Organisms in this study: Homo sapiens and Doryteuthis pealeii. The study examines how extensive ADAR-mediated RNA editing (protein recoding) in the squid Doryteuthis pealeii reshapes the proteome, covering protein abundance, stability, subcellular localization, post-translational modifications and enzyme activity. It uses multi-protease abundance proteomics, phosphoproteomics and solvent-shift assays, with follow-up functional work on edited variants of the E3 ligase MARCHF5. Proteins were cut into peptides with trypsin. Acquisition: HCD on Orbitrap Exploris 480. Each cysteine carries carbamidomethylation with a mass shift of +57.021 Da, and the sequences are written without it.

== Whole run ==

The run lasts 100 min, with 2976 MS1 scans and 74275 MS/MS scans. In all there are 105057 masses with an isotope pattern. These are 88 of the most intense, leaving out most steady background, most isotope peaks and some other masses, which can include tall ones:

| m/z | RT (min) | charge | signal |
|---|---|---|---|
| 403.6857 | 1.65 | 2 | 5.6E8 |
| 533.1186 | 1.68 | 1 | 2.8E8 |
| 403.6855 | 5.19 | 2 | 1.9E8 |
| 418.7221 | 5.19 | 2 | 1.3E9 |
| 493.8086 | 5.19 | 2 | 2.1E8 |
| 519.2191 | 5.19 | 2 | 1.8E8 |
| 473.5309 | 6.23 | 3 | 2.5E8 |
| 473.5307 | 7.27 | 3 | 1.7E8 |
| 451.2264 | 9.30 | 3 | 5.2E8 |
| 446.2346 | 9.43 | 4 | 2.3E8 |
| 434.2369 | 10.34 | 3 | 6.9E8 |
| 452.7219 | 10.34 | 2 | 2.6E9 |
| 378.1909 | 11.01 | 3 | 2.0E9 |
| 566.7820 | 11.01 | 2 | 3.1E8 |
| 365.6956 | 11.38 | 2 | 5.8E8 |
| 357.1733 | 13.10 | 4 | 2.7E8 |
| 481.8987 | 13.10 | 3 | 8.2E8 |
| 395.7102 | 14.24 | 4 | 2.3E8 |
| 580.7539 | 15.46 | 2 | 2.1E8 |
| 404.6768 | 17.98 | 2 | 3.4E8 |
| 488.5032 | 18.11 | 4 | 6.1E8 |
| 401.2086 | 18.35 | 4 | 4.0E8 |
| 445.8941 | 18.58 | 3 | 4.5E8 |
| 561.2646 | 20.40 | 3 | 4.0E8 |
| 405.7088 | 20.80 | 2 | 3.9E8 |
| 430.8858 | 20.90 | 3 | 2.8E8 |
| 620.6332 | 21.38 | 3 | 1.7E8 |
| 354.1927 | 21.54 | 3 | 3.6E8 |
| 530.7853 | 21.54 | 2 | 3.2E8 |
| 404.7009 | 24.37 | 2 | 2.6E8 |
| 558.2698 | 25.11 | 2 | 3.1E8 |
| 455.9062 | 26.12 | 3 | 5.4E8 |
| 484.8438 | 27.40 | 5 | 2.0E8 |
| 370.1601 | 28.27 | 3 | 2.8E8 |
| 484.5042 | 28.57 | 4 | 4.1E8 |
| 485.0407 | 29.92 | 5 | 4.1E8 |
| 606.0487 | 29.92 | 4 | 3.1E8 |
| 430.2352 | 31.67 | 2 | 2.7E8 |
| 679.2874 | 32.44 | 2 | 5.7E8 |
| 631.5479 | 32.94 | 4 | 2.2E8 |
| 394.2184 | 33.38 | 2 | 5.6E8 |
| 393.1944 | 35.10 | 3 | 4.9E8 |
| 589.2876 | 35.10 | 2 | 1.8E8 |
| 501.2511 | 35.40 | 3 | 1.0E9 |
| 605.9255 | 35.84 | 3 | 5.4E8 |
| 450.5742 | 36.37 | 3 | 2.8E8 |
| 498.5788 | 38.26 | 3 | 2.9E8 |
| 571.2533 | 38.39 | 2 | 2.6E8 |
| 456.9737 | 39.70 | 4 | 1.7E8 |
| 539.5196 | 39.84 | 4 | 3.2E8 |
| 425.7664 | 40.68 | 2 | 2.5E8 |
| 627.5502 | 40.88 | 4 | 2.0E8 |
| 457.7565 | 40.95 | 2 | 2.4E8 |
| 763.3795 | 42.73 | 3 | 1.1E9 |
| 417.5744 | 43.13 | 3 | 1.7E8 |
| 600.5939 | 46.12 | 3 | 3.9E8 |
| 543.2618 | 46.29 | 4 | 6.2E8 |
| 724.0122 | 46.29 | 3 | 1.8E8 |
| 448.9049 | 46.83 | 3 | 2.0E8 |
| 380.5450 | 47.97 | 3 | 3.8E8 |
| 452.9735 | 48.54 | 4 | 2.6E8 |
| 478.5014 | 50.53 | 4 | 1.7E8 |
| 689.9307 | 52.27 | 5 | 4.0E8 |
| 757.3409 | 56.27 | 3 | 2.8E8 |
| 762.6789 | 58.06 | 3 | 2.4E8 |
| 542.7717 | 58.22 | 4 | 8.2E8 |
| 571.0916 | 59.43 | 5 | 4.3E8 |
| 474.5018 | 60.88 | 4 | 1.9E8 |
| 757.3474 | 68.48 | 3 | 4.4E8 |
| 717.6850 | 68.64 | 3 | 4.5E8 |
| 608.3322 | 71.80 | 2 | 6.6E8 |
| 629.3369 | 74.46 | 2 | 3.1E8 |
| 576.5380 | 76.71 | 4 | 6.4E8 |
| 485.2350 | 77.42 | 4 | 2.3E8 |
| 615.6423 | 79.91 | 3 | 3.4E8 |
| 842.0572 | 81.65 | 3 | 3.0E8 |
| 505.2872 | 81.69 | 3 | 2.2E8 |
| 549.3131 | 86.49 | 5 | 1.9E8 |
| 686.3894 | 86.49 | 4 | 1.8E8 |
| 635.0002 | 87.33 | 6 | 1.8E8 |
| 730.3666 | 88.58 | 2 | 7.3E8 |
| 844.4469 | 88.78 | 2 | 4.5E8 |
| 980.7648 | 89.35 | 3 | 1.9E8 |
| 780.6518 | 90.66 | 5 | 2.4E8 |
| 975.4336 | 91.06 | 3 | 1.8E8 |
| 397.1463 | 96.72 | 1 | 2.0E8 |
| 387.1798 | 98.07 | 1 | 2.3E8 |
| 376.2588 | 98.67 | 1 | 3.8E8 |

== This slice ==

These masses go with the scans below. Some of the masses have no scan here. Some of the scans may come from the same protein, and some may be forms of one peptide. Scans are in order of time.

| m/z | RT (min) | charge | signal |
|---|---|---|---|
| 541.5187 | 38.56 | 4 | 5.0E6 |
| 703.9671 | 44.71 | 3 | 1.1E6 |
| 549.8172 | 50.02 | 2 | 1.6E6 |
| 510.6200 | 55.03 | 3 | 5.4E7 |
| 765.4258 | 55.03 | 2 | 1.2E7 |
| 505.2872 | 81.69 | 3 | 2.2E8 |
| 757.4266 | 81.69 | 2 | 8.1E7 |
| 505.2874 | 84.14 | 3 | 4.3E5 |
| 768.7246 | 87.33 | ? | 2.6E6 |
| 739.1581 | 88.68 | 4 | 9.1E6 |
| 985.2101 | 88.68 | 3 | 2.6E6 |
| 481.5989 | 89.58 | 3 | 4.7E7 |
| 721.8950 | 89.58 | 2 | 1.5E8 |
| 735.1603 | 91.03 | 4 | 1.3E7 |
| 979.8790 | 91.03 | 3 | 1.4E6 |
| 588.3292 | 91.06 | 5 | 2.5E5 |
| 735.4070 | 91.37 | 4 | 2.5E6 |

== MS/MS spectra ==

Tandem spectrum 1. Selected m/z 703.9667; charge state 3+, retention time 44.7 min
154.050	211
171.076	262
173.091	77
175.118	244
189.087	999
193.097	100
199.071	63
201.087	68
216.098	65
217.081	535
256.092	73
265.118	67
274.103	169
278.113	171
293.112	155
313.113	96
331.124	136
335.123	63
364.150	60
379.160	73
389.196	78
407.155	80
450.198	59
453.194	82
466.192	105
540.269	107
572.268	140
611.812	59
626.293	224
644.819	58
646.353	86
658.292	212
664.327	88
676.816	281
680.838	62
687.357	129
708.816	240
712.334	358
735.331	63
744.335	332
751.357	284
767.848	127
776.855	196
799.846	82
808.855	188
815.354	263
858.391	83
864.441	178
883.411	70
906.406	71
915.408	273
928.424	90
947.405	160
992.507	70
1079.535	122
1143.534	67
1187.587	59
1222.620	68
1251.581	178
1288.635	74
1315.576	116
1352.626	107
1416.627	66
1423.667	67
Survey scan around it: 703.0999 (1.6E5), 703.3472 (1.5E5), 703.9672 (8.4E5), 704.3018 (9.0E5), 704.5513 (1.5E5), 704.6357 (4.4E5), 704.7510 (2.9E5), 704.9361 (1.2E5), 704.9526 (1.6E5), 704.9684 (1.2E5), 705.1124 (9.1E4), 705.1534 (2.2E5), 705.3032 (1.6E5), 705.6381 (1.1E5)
Assignments: 173.091 -> int. AT; 175.118 -> y1; 189.087 -> a2; 199.071 -> b2-H2O; 201.087 -> int. EA; 216.098 -> int. SQ; 217.081 -> b2; 256.092 -> b3-H2O; 265.118 -> int. YE-CO; 274.103 -> b3; 278.113 -> int. GGY; 293.112 -> int. YE; 313.113 -> b4-H2O; 331.124 -> b4; 364.150 -> int. YEA; 389.196 -> y3-CH4SO; 407.155 -> int. EGGY; 453.194 -> y3; 540.269 -> y9-CH4SO²⁺; 572.268 -> y9²⁺; 626.293 -> y11-CH4SO²⁺; 658.292 -> y11²⁺; 664.327 -> y5-CH4SO; 676.816 -> y12-CH4SO²⁺; 708.816 -> y12²⁺; 712.334 -> y13-CH4SO²⁺; 735.331 -> y13-H2O²⁺; 744.335 -> y13²⁺; 751.357 -> y6-CH4SO; 776.855 -> y14-CH4SO²⁺; 799.846 -> y14-H2O²⁺; 808.855 -> y14²⁺; 815.354 -> y6; 864.441 -> y7-CH4SO; 915.408 -> y17-CH4SO²⁺; 947.405 -> y17²⁺; 1079.535 -> y9-CH4SO; 1143.534 -> y9; 1251.581 -> y11-CH4SO; 1315.576 -> y11; 1352.626 -> y12-CH4SO; 1416.627 -> y12; 1423.667 -> y13-CH4SO
Peptide candidates:
1) SEGGYEATGDSQISM[Oxidation]KM[Oxidation]MR (about even)
2) SEGGYEATGDSQISM[Oxidation]KMM[Oxidation]R (about even)
Same sequence; the site is what is uncertain.

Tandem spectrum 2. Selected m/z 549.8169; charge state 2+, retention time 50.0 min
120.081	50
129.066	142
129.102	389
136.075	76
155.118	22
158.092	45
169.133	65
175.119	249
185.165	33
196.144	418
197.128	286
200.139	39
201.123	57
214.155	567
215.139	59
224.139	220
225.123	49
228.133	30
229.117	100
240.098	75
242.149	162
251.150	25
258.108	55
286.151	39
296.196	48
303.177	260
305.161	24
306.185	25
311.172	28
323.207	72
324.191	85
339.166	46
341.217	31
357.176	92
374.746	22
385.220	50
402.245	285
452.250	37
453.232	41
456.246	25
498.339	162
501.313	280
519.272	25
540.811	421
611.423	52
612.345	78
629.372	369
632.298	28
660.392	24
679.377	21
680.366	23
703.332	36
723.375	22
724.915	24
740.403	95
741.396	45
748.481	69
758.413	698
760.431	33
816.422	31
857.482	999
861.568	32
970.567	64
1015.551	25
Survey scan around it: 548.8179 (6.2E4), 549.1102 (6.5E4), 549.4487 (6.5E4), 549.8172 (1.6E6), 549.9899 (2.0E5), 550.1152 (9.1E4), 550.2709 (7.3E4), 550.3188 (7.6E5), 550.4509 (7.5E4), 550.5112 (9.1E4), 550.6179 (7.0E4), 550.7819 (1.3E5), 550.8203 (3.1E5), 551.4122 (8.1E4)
Assignments: 129.066 -> int. GA; 158.092 -> y1-NH3; 175.119 -> y1; 200.139 -> int. QV-CO; 201.123 -> int. VE-CO; 214.155 -> a2; 224.139 -> b2-H2O; 225.123 -> b2-NH3; 228.133 -> int. QV; 229.117 -> int. VE; 240.098 -> int. EQ-H2O; 242.149 -> b2; 258.108 -> int. EQ; 286.151 -> y3-NH3; 303.177 -> y3; 323.207 -> b3-H2O; 324.191 -> b3-NH3; 339.166 -> int. VEQ-H2O; 341.217 -> b3; 357.176 -> int. VEQ; 385.220 -> y4-NH3; 402.245 -> y4; 452.250 -> b4-H2O; 453.232 -> b4-NH3; 456.246 -> int. VEQV; 501.313 -> y5; 540.811 -> precursor-H2O²⁺; 612.345 -> y6-NH3; 629.372 -> y6; 679.377 -> b6-H2O; 680.366 -> b6-NH3; 740.403 -> y7-H2O; 758.413 -> y7; 857.482 -> y8; 970.567 -> y9
Peptide candidates:
1) QIVEQVVGAR (almost certain)

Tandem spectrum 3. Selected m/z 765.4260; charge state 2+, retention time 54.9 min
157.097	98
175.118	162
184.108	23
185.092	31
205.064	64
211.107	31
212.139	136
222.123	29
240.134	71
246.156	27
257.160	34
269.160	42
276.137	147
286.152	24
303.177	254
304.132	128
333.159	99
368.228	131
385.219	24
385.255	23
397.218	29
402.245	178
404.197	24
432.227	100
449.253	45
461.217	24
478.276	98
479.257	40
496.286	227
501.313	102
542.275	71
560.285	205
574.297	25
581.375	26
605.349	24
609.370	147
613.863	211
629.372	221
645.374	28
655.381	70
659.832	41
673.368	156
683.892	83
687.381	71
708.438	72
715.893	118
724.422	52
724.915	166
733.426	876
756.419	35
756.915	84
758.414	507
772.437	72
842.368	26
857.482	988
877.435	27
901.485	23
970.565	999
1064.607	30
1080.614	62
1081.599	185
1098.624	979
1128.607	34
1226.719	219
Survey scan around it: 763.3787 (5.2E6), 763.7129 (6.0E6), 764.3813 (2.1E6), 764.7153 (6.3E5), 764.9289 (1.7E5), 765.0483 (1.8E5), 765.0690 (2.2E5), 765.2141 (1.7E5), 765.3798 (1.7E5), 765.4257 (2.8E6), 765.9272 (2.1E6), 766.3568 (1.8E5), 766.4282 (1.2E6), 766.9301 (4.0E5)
Compared with scan 2, the neutral mass is about 431.22 Da heavier. The peaks in common include that scan's y1, y3, y4, y5, y6, y7, y8 and y9. Moved by the same mass: scan 2's b2 to 673.368 (b6 here), b3 to 772.437 (b7 here).
Assignments: 157.097 -> b2; 175.118 -> y1; 205.064 -> int. GM[Oxidation]; 240.134 -> b3-CH4SO; 246.156 -> y2; 257.160 -> int. KQ; 276.137 -> a3; 286.152 -> y3-NH3; 303.177 -> y3; 304.132 -> b3; 333.159 -> int. GM[Oxidation]K; 368.228 -> b4-CH4SO; 385.219 -> y4-NH3; 402.245 -> y4; 404.197 -> int. M[Oxidation]KQ; 432.227 -> b4; 461.217 -> int. GM[Oxidation]KQ; 496.286 -> b5-CH4SO; 501.313 -> y5; 542.275 -> b5-H2O; 560.285 -> b5; 605.349 -> y11-NH3²⁺; 609.370 -> b6-CH4SO; 613.863 -> y11²⁺; 629.372 -> y6; 645.374 -> a6; 655.381 -> y12-CH4SO²⁺; 673.368 -> b6; 683.892 -> y13-CH4SO²⁺; 687.381 -> y12²⁺; 708.438 -> b7-CH4SO; 715.893 -> y13²⁺; 733.426 -> precursor-CH4SO²⁺; 756.419 -> precursor-H2O²⁺; 756.915 -> precursor-NH3²⁺; 758.414 -> y7; 772.437 -> b7; 857.482 -> y8; 901.485 -> b8; 970.565 -> y9; 1064.607 -> b10-CH4SO; 1080.614 -> y10-H2O; 1081.599 -> y10-NH3; 1098.624 -> y10; 1128.607 -> b10; 1226.719 -> y11
Peptide candidates:
1) VGM[Oxidation]KQIVEQVVGAR (almost certain)

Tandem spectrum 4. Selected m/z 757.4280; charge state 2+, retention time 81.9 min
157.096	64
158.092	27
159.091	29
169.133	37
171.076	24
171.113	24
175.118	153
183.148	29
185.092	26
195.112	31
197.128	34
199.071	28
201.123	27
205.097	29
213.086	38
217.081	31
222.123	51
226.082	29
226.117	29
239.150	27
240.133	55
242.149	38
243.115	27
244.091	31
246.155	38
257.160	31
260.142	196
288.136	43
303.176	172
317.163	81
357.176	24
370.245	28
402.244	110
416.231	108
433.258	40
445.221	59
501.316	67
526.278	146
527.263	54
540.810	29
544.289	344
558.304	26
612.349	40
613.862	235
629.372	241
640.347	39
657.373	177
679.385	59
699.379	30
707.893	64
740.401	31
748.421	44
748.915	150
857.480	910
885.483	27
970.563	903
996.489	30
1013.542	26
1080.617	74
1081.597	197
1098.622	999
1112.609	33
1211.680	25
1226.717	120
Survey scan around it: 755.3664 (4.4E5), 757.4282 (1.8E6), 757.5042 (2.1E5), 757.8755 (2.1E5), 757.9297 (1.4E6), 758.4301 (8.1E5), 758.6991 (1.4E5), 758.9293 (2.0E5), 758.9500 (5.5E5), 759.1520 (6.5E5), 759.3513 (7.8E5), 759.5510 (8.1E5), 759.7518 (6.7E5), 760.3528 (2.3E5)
Relative to scan 3, the neutral mass is about 16.00 Da lighter. The peaks in common include scan 3's y4, y5, y6, y8, y9, y10, y11 and y11²⁺. Moved by the same mass: scan 3's b3 to 288.136, b4 to 416.231, b5 to 544.289, b6 to 657.373, b8 to 885.483.
Assignments: 157.096 -> b2; 158.092 -> y1-NH3; 175.118 -> y1; 242.149 -> int. QI; 246.155 -> y2; 257.160 -> int. KQ; 260.142 -> a3; 288.136 -> b3; 303.176 -> y3; 317.163 -> int. GMK; 357.176 -> int. VEQ; 370.245 -> int. KQI; 402.244 -> y4; 416.231 -> b4; 445.221 -> int. GMKQ; 501.316 -> y5; 526.278 -> b5-H2O; 527.263 -> b5-NH3; 540.810 -> y10-H2O²⁺; 544.289 -> b5; 612.349 -> y6-NH3; 613.862 -> y11²⁺; 629.372 -> y6; 640.347 -> b6-NH3; 657.373 -> b6; 679.385 -> y12²⁺; 699.379 -> y13-NH3²⁺; 707.893 -> y13²⁺; 740.401 -> y7-H2O; 748.421 -> precursor-H2O²⁺; 748.915 -> precursor-NH3²⁺; 857.480 -> y8; 885.483 -> b8; 970.563 -> y9; 1013.542 -> b9; 1080.617 -> y10-H2O; 1081.597 -> y10-NH3; 1098.622 -> y10; 1112.609 -> b10; 1211.680 -> b11; 1226.717 -> y11
Peptide candidates:
1) VGMKQIVEQVVGAR (almost certain)

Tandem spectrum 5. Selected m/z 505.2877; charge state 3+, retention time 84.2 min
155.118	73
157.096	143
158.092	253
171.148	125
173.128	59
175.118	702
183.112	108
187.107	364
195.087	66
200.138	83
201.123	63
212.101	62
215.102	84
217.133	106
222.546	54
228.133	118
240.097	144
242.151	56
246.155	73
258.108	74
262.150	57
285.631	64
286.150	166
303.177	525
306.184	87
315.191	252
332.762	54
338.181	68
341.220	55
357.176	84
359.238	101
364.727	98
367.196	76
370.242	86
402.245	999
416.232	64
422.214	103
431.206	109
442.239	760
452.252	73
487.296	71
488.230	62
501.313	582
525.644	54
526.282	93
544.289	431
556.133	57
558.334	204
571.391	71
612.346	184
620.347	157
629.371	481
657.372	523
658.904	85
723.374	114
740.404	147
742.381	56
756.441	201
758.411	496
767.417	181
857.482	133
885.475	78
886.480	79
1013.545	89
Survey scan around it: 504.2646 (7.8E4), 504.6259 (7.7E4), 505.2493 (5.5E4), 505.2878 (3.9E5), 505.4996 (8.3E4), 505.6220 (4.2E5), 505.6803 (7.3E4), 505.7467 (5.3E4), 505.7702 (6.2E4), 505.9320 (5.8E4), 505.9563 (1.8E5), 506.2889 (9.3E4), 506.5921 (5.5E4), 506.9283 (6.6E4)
Same neutral mass as scan 4, in a different charge state, but 2 min later. The peaks in common include scan 4's b9, y1, y2, y3, y4, y5, y6 and y8.
Assignments: 157.096 -> b2; 158.092 -> y1-NH3; 175.118 -> y1; 200.138 -> int. QV-CO; 228.133 -> int. QV; 240.097 -> int. EQ-H2O; 242.151 -> int. QI; 246.155 -> y2; 258.108 -> int. EQ; 286.150 -> y3-NH3; 303.177 -> y3; 315.191 -> y6²⁺; 341.220 -> int. QIV; 357.176 -> int. VEQ; 370.242 -> int. KQI; 402.245 -> y4; 416.232 -> b4; 501.313 -> y5; 526.282 -> b5-H2O; 544.289 -> b5; 612.346 -> y6-NH3; 629.371 -> y6; 657.372 -> b6; 740.404 -> y7-H2O; 756.441 -> b7; 758.411 -> y7; 857.482 -> y8; 885.475 -> b8; 886.480 -> b8 isotope; 1013.545 -> b9
Peptide candidates:
1) VGMKQIVEQVVGAR (almost certain)

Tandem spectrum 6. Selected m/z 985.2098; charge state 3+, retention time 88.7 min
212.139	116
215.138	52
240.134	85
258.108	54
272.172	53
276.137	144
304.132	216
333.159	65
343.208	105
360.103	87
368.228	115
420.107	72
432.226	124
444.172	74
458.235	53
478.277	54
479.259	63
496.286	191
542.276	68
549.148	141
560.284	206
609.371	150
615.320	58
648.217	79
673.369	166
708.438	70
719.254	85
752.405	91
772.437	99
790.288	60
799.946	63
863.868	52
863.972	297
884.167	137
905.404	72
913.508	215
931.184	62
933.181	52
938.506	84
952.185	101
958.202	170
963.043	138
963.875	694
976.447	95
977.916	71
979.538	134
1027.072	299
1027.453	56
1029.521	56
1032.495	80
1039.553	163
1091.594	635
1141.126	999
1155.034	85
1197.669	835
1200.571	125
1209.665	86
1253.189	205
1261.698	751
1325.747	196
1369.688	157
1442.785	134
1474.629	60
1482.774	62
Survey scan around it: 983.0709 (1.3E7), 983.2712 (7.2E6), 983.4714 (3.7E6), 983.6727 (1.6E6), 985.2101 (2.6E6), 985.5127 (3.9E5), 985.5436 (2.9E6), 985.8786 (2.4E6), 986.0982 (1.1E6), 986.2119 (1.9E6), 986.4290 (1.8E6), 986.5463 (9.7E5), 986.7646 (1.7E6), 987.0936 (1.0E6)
Compared with scan 3, this peptide measures about 1423.77 Da heavier. Recurring here: that scan's b3, b4, b5, b6 and b7. Shifted by that mass, divided by the ion's charge: scan 3's y11²⁺ to 1325.747 (y24²⁺ here).
Assignments: 215.138 -> int. TI; 240.134 -> b3-CH4SO; 258.108 -> int. EQ; 276.137 -> a3; 304.132 -> b3; 333.159 -> int. GM[Oxidation]K; 368.228 -> b4-CH4SO; 432.226 -> b4; 444.172 -> int. NEAE; 496.286 -> b5-CH4SO; 542.276 -> b5-H2O; 560.284 -> b5; 609.371 -> b6-CH4SO; 673.369 -> b6; 708.438 -> b7-CH4SO; 772.437 -> b7; 799.946 -> y14²⁺; 863.972 -> y16²⁺; 884.167 -> y24³⁺; 913.508 -> y17²⁺; 933.181 -> y25³⁺; 952.185 -> y26³⁺; 963.043 -> y18²⁺; 963.875 -> precursor-CH4SO³⁺; 979.538 -> precursor-NH3³⁺; 1027.072 -> y19²⁺; 1091.594 -> y20²⁺; 1141.126 -> y21²⁺; 1197.669 -> y22²⁺; 1209.665 -> b11-H2O; 1253.189 -> y23-NH3²⁺; 1261.698 -> y23²⁺; 1325.747 -> y24²⁺; 1442.785 -> y13
Peptide candidates:
1) VGM[Oxidation]KQIVEQVVGARPNEAEVLSTILTR (highly likely)

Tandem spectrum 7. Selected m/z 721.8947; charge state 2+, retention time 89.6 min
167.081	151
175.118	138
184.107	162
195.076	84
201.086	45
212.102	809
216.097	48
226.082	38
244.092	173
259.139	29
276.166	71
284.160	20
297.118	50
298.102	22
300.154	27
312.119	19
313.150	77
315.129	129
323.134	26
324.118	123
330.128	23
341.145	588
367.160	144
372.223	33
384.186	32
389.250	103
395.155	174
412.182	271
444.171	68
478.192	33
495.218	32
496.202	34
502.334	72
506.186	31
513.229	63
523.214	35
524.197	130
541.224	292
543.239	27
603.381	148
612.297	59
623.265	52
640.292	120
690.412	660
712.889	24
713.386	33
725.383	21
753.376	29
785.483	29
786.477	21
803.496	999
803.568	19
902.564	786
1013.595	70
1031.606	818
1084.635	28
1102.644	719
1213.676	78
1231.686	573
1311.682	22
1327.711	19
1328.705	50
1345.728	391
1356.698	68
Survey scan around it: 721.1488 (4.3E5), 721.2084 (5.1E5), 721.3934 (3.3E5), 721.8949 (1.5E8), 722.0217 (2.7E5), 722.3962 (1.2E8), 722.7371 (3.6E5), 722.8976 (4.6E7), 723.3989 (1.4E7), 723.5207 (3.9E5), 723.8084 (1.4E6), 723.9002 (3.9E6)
Assignments: 175.118 -> y1; 184.107 -> a2; 195.076 -> b2-NH3; 201.086 -> int. EA; 212.102 -> b2; 216.097 -> int. NE-CO; 226.082 -> int. NE-H2O; 244.092 -> int. NE; 259.139 -> y2-NH3; 276.166 -> y2; 297.118 -> int. NEA-H2O; 300.154 -> int. AEV; 312.119 -> int. EAE-H2O; 313.150 -> a3; 315.129 -> int. NEA; 323.134 -> b3-H2O; 324.118 -> b3-NH3; 330.128 -> int. EAE; 341.145 -> b3; 372.223 -> y3-NH3; 384.186 -> a4; 389.250 -> y3; 395.155 -> b4-NH3; 412.182 -> b4; 444.171 -> int. NEAE; 502.334 -> y4; 513.229 -> a5; 523.214 -> b5-H2O; 524.197 -> b5-NH3; 541.224 -> b5; 603.381 -> y5; 612.297 -> a6; 623.265 -> b6-NH3; 640.292 -> b6; 690.412 -> y6; 712.889 -> precursor-H2O²⁺; 713.386 -> precursor-NH3²⁺; 725.383 -> a7; 753.376 -> b7; 785.483 -> y7-H2O; 786.477 -> y7-NH3; 803.496 -> y7; 902.564 -> y8; 1013.595 -> y9-H2O; 1031.606 -> y9; 1084.635 -> y10-H2O; 1102.644 -> y10; 1213.676 -> y11-H2O; 1231.686 -> y11; 1327.711 -> y12-H2O; 1328.705 -> y12-NH3; 1345.728 -> y12
Peptide candidates:
1) PNEAEVLSTILTR (almost certain)

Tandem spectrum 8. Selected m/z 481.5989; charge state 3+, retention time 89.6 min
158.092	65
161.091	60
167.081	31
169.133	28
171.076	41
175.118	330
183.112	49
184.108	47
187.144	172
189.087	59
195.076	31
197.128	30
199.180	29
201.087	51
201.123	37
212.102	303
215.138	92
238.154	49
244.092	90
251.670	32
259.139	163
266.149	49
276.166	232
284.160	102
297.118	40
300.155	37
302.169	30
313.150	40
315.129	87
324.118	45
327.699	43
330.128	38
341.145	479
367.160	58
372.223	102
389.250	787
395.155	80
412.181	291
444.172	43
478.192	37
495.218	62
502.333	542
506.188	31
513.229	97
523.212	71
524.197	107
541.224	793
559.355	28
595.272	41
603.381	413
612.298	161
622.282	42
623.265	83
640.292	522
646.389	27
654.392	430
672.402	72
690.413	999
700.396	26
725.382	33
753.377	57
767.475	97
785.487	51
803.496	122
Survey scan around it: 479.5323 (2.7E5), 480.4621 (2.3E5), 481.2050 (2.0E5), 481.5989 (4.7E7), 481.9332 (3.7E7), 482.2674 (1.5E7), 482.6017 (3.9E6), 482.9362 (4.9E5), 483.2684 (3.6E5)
Same neutral mass as scan 7, in a different charge state and at about the same time. The peaks in common include scan 7's b7, y1, y2, y3, y4, y5, y6 and y7.
Assignments: 158.092 -> y1-NH3; 161.091 -> int. ST-CO; 171.076 -> int. ST-H2O; 175.118 -> y1; 183.112 -> int. LS-H2O; 184.108 -> a2; 187.144 -> int. TI-CO; 189.087 -> int. ST; 195.076 -> b2-NH3; 197.128 -> int. TI-H2O; 201.087 -> int. EA; 201.123 -> int. LS; 212.102 -> b2; 215.138 -> int. TI; 244.092 -> int. NE; 251.670 -> y4²⁺; 259.139 -> y2-NH3; 276.166 -> y2; 284.160 -> int. LST-H2O; 297.118 -> int. NEA-H2O; 300.155 -> int. AEV; 302.169 -> int. LST; 313.150 -> a3; 315.129 -> int. NEA; 324.118 -> b3-NH3; 330.128 -> int. EAE; 341.145 -> b3; 372.223 -> y3-NH3; 389.250 -> y3; 395.155 -> b4-NH3; 412.181 -> b4; 444.172 -> int. NEAE; 502.333 -> y4; 513.229 -> a5; 523.212 -> b5-H2O; 524.197 -> b5-NH3; 541.224 -> b5; 603.381 -> y5; 612.298 -> a6; 622.282 -> b6-H2O; 623.265 -> b6-NH3; 640.292 -> b6; 672.402 -> y6-H2O; 690.413 -> y6; 725.382 -> a7; 753.377 -> b7; 785.487 -> y7-H2O; 803.496 -> y7
Peptide candidates:
1) PNEAEVLSTILTR (almost certain)

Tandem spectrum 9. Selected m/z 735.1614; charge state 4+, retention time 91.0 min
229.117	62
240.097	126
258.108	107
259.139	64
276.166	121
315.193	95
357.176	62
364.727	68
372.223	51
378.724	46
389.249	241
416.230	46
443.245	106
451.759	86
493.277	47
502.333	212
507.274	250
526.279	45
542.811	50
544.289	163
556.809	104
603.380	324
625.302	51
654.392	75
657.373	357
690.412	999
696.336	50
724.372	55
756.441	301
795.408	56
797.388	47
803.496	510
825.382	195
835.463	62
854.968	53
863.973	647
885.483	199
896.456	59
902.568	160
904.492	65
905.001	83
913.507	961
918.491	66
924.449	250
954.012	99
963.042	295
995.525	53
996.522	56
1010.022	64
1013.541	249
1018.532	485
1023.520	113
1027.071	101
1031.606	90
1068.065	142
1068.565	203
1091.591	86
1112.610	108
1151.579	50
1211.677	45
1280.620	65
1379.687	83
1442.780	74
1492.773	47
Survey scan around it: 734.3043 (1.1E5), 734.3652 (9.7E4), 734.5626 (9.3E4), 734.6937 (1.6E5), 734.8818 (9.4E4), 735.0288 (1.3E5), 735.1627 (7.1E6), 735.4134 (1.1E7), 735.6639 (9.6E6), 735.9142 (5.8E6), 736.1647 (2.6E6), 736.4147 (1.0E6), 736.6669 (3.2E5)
Relative to scan 6, the neutral mass is about 15.99 Da lighter. Shared peaks include that scan's y13, y16²⁺, y17²⁺, y18²⁺, y19²⁺ and y20²⁺. Moved by the same mass: scan 6's b4 to 416.230, b5 to 544.289, b6 to 657.373, b7 to 756.441.
Assignments: 229.117 -> int. VE; 240.097 -> int. EQ-H2O; 258.108 -> int. EQ; 259.139 -> y2-NH3; 276.166 -> y2; 357.176 -> int. VEQ; 372.223 -> y3-NH3; 378.724 -> b7²⁺; 389.249 -> y3; 416.230 -> b4; 443.245 -> b8²⁺; 502.333 -> y4; 507.274 -> b9²⁺; 526.279 -> b5-H2O; 544.289 -> b5; 556.809 -> b10²⁺; 603.380 -> y5; 657.373 -> b6; 690.412 -> y6; 756.441 -> b7; 803.496 -> y7; 835.463 -> y15²⁺; 854.968 -> y16-H2O²⁺; 863.973 -> y16²⁺; 885.483 -> b8; 902.568 -> y8; 905.001 -> y17-NH3²⁺; 913.507 -> y17²⁺; 918.491 -> b17²⁺; 954.012 -> b18²⁺; 963.042 -> y18²⁺; 995.525 -> b9-H2O; 996.522 -> b9-NH3; 1010.022 -> b19-NH3²⁺; 1013.541 -> b9; 1018.532 -> b19²⁺; 1027.071 -> y19²⁺; 1031.606 -> y9; 1068.065 -> b20²⁺; 1068.565 -> b20²⁺ isotope; 1091.591 -> y20²⁺; 1112.610 -> b10; 1211.677 -> b11; 1442.780 -> y13
Peptide candidates:
1) VGMKQIVEQVVGARPNEAEVLSTILTR (almost certain)

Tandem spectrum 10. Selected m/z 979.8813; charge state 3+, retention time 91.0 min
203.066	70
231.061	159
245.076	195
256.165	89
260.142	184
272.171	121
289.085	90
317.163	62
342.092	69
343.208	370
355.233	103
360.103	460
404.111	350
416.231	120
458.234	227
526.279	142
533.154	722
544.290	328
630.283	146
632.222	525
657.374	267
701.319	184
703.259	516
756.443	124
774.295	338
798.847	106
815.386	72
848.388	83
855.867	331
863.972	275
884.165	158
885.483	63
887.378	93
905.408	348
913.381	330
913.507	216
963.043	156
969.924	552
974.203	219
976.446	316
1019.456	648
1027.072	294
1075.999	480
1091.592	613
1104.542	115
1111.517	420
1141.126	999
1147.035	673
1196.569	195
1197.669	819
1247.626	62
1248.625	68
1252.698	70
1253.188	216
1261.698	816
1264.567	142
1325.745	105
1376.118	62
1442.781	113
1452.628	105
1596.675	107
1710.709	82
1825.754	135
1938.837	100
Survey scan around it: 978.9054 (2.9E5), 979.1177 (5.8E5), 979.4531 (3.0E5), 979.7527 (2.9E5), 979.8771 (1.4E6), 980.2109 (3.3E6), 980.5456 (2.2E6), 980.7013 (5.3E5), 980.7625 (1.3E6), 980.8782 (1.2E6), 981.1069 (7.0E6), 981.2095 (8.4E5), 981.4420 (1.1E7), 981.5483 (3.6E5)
The same neutral mass as scan 9, in a different charge state and at about the same time. Shared peaks include that scan's b7, b8, y13, y16²⁺, y17²⁺, y18²⁺, y19²⁺ and y20²⁺.
Assignments: 256.165 -> int. VVG; 260.142 -> a3; 317.163 -> int. GMK; 416.231 -> b4; 526.279 -> b5-H2O; 544.290 -> b5; 657.374 -> b6; 756.443 -> b7; 863.972 -> y16²⁺; 884.165 -> y24³⁺; 885.483 -> b8; 913.507 -> y17²⁺; 963.043 -> y18²⁺; 974.203 -> precursor-NH3³⁺; 1027.072 -> y19²⁺; 1091.592 -> y20²⁺; 1141.126 -> y21²⁺; 1197.669 -> y22²⁺; 1252.698 -> y23-H2O²⁺; 1253.188 -> y23-NH3²⁺; 1261.698 -> y23²⁺; 1325.745 -> y24²⁺; 1442.781 -> y13
Peptide candidates:
1) VGMKQIVEQVVGARPNEAEVLSTILTR (highly likely)

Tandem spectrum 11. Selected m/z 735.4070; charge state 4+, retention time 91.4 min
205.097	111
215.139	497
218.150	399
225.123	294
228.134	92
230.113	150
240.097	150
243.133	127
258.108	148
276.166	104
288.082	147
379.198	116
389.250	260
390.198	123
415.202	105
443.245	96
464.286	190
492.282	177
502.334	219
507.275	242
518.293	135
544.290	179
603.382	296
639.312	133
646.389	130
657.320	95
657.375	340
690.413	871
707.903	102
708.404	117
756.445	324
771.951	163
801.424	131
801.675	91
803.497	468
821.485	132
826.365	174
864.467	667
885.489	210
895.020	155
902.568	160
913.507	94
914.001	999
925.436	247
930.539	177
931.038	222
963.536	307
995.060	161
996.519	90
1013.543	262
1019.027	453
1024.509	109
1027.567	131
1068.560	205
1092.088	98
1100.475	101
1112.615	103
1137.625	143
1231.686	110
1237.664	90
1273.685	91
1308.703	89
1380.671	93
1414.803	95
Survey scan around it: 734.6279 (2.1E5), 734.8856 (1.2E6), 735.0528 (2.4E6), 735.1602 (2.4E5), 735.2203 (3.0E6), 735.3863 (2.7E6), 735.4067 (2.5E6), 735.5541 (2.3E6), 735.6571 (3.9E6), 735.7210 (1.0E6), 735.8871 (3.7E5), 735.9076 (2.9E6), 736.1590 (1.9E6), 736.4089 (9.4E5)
Relative to scan 10, the neutral mass is about 0.98 Da heavier. Shared peaks include scan 10's b5, b6, b7 and b8. Shifted by that mass, divided by the ion's charge: scan 10's y16²⁺ to 864.467, y17²⁺ to 914.001, y18²⁺ to 963.536, y19²⁺ to 1027.567, y20²⁺ to 1092.088.
Assignments: 215.139 -> int. TI; 228.134 -> int. QV; 230.113 -> int. EQ-CO; 240.097 -> int. EQ-H2O; 258.108 -> int. EQ; 276.166 -> y2; 389.250 -> y3; 443.245 -> b8²⁺; 502.334 -> y4; 507.275 -> b9²⁺; 544.290 -> b5; 603.382 -> y5; 657.375 -> b6; 690.413 -> y6; 756.445 -> b7; 803.497 -> y7; 864.467 -> y16²⁺; 885.489 -> b8; 902.568 -> y8; 914.001 -> y17²⁺; 963.536 -> y18²⁺; 996.519 -> b9-NH3; 1013.543 -> b9; 1019.027 -> b19²⁺; 1027.567 -> y19²⁺; 1068.560 -> b20²⁺; 1092.088 -> y20²⁺; 1112.615 -> b10; 1231.686 -> y11
Peptide candidates:
1) VGMKQIVEQVVGARPN[Deamidated]EAEVLSTILTR (highly likely)

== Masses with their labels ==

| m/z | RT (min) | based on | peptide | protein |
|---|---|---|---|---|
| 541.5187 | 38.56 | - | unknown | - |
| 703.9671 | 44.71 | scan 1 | SEGGYEATGDSQISM[Oxidation]KM[Oxidation]MR (site uncertain) | 70 kDa neurofilament protein (Q01241) |
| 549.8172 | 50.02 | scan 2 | QIVEQVVGAR | 70 kDa neurofilament protein (Q01241) |
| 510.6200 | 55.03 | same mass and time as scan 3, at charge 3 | VGM[Oxidation]KQIVEQVVGAR | 70 kDa neurofilament protein (Q01241) |
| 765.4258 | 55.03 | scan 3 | VGM[Oxidation]KQIVEQVVGAR | 70 kDa neurofilament protein (Q01241) |
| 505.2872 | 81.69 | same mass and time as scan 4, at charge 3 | VGMKQIVEQVVGAR | 70 kDa neurofilament protein (Q01241) |
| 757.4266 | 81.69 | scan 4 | VGMKQIVEQVVGAR | 70 kDa neurofilament protein (Q01241) |
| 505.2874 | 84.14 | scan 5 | VGMKQIVEQVVGAR | 70 kDa neurofilament protein (Q01241) |
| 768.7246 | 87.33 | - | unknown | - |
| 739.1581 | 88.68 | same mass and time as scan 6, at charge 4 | VGM[Oxidation]KQIVEQVVGARPNEAEVLSTILTR | 70 kDa neurofilament protein (Q01241) |
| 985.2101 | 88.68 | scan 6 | VGM[Oxidation]KQIVEQVVGARPNEAEVLSTILTR | 70 kDa neurofilament protein (Q01241) |
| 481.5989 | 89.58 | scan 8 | PNEAEVLSTILTR | 70 kDa neurofilament protein (Q01241) |
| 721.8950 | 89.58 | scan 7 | PNEAEVLSTILTR | 70 kDa neurofilament protein (Q01241) |
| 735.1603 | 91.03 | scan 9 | VGMKQIVEQVVGARPNEAEVLSTILTR | 70 kDa neurofilament protein (Q01241) |
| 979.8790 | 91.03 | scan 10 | VGMKQIVEQVVGARPNEAEVLSTILTR | 70 kDa neurofilament protein (Q01241) |
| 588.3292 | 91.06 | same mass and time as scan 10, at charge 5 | VGMKQIVEQVVGARPNEAEVLSTILTR | 70 kDa neurofilament protein (Q01241) |
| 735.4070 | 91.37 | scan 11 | VGMKQIVEQVVGARPN[Deamidated]EAEVLSTILTR | 70 kDa neurofilament protein (Q01241) |

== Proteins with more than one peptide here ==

- Scans 1, 2, 3, 4, 5, 6, 7, 8, 9, 10 and 11: 5 peptides of 70 kDa neurofilament protein (Q01241, Doryteuthis pealeii). These scans cover residues 449-494 of its 615 residues.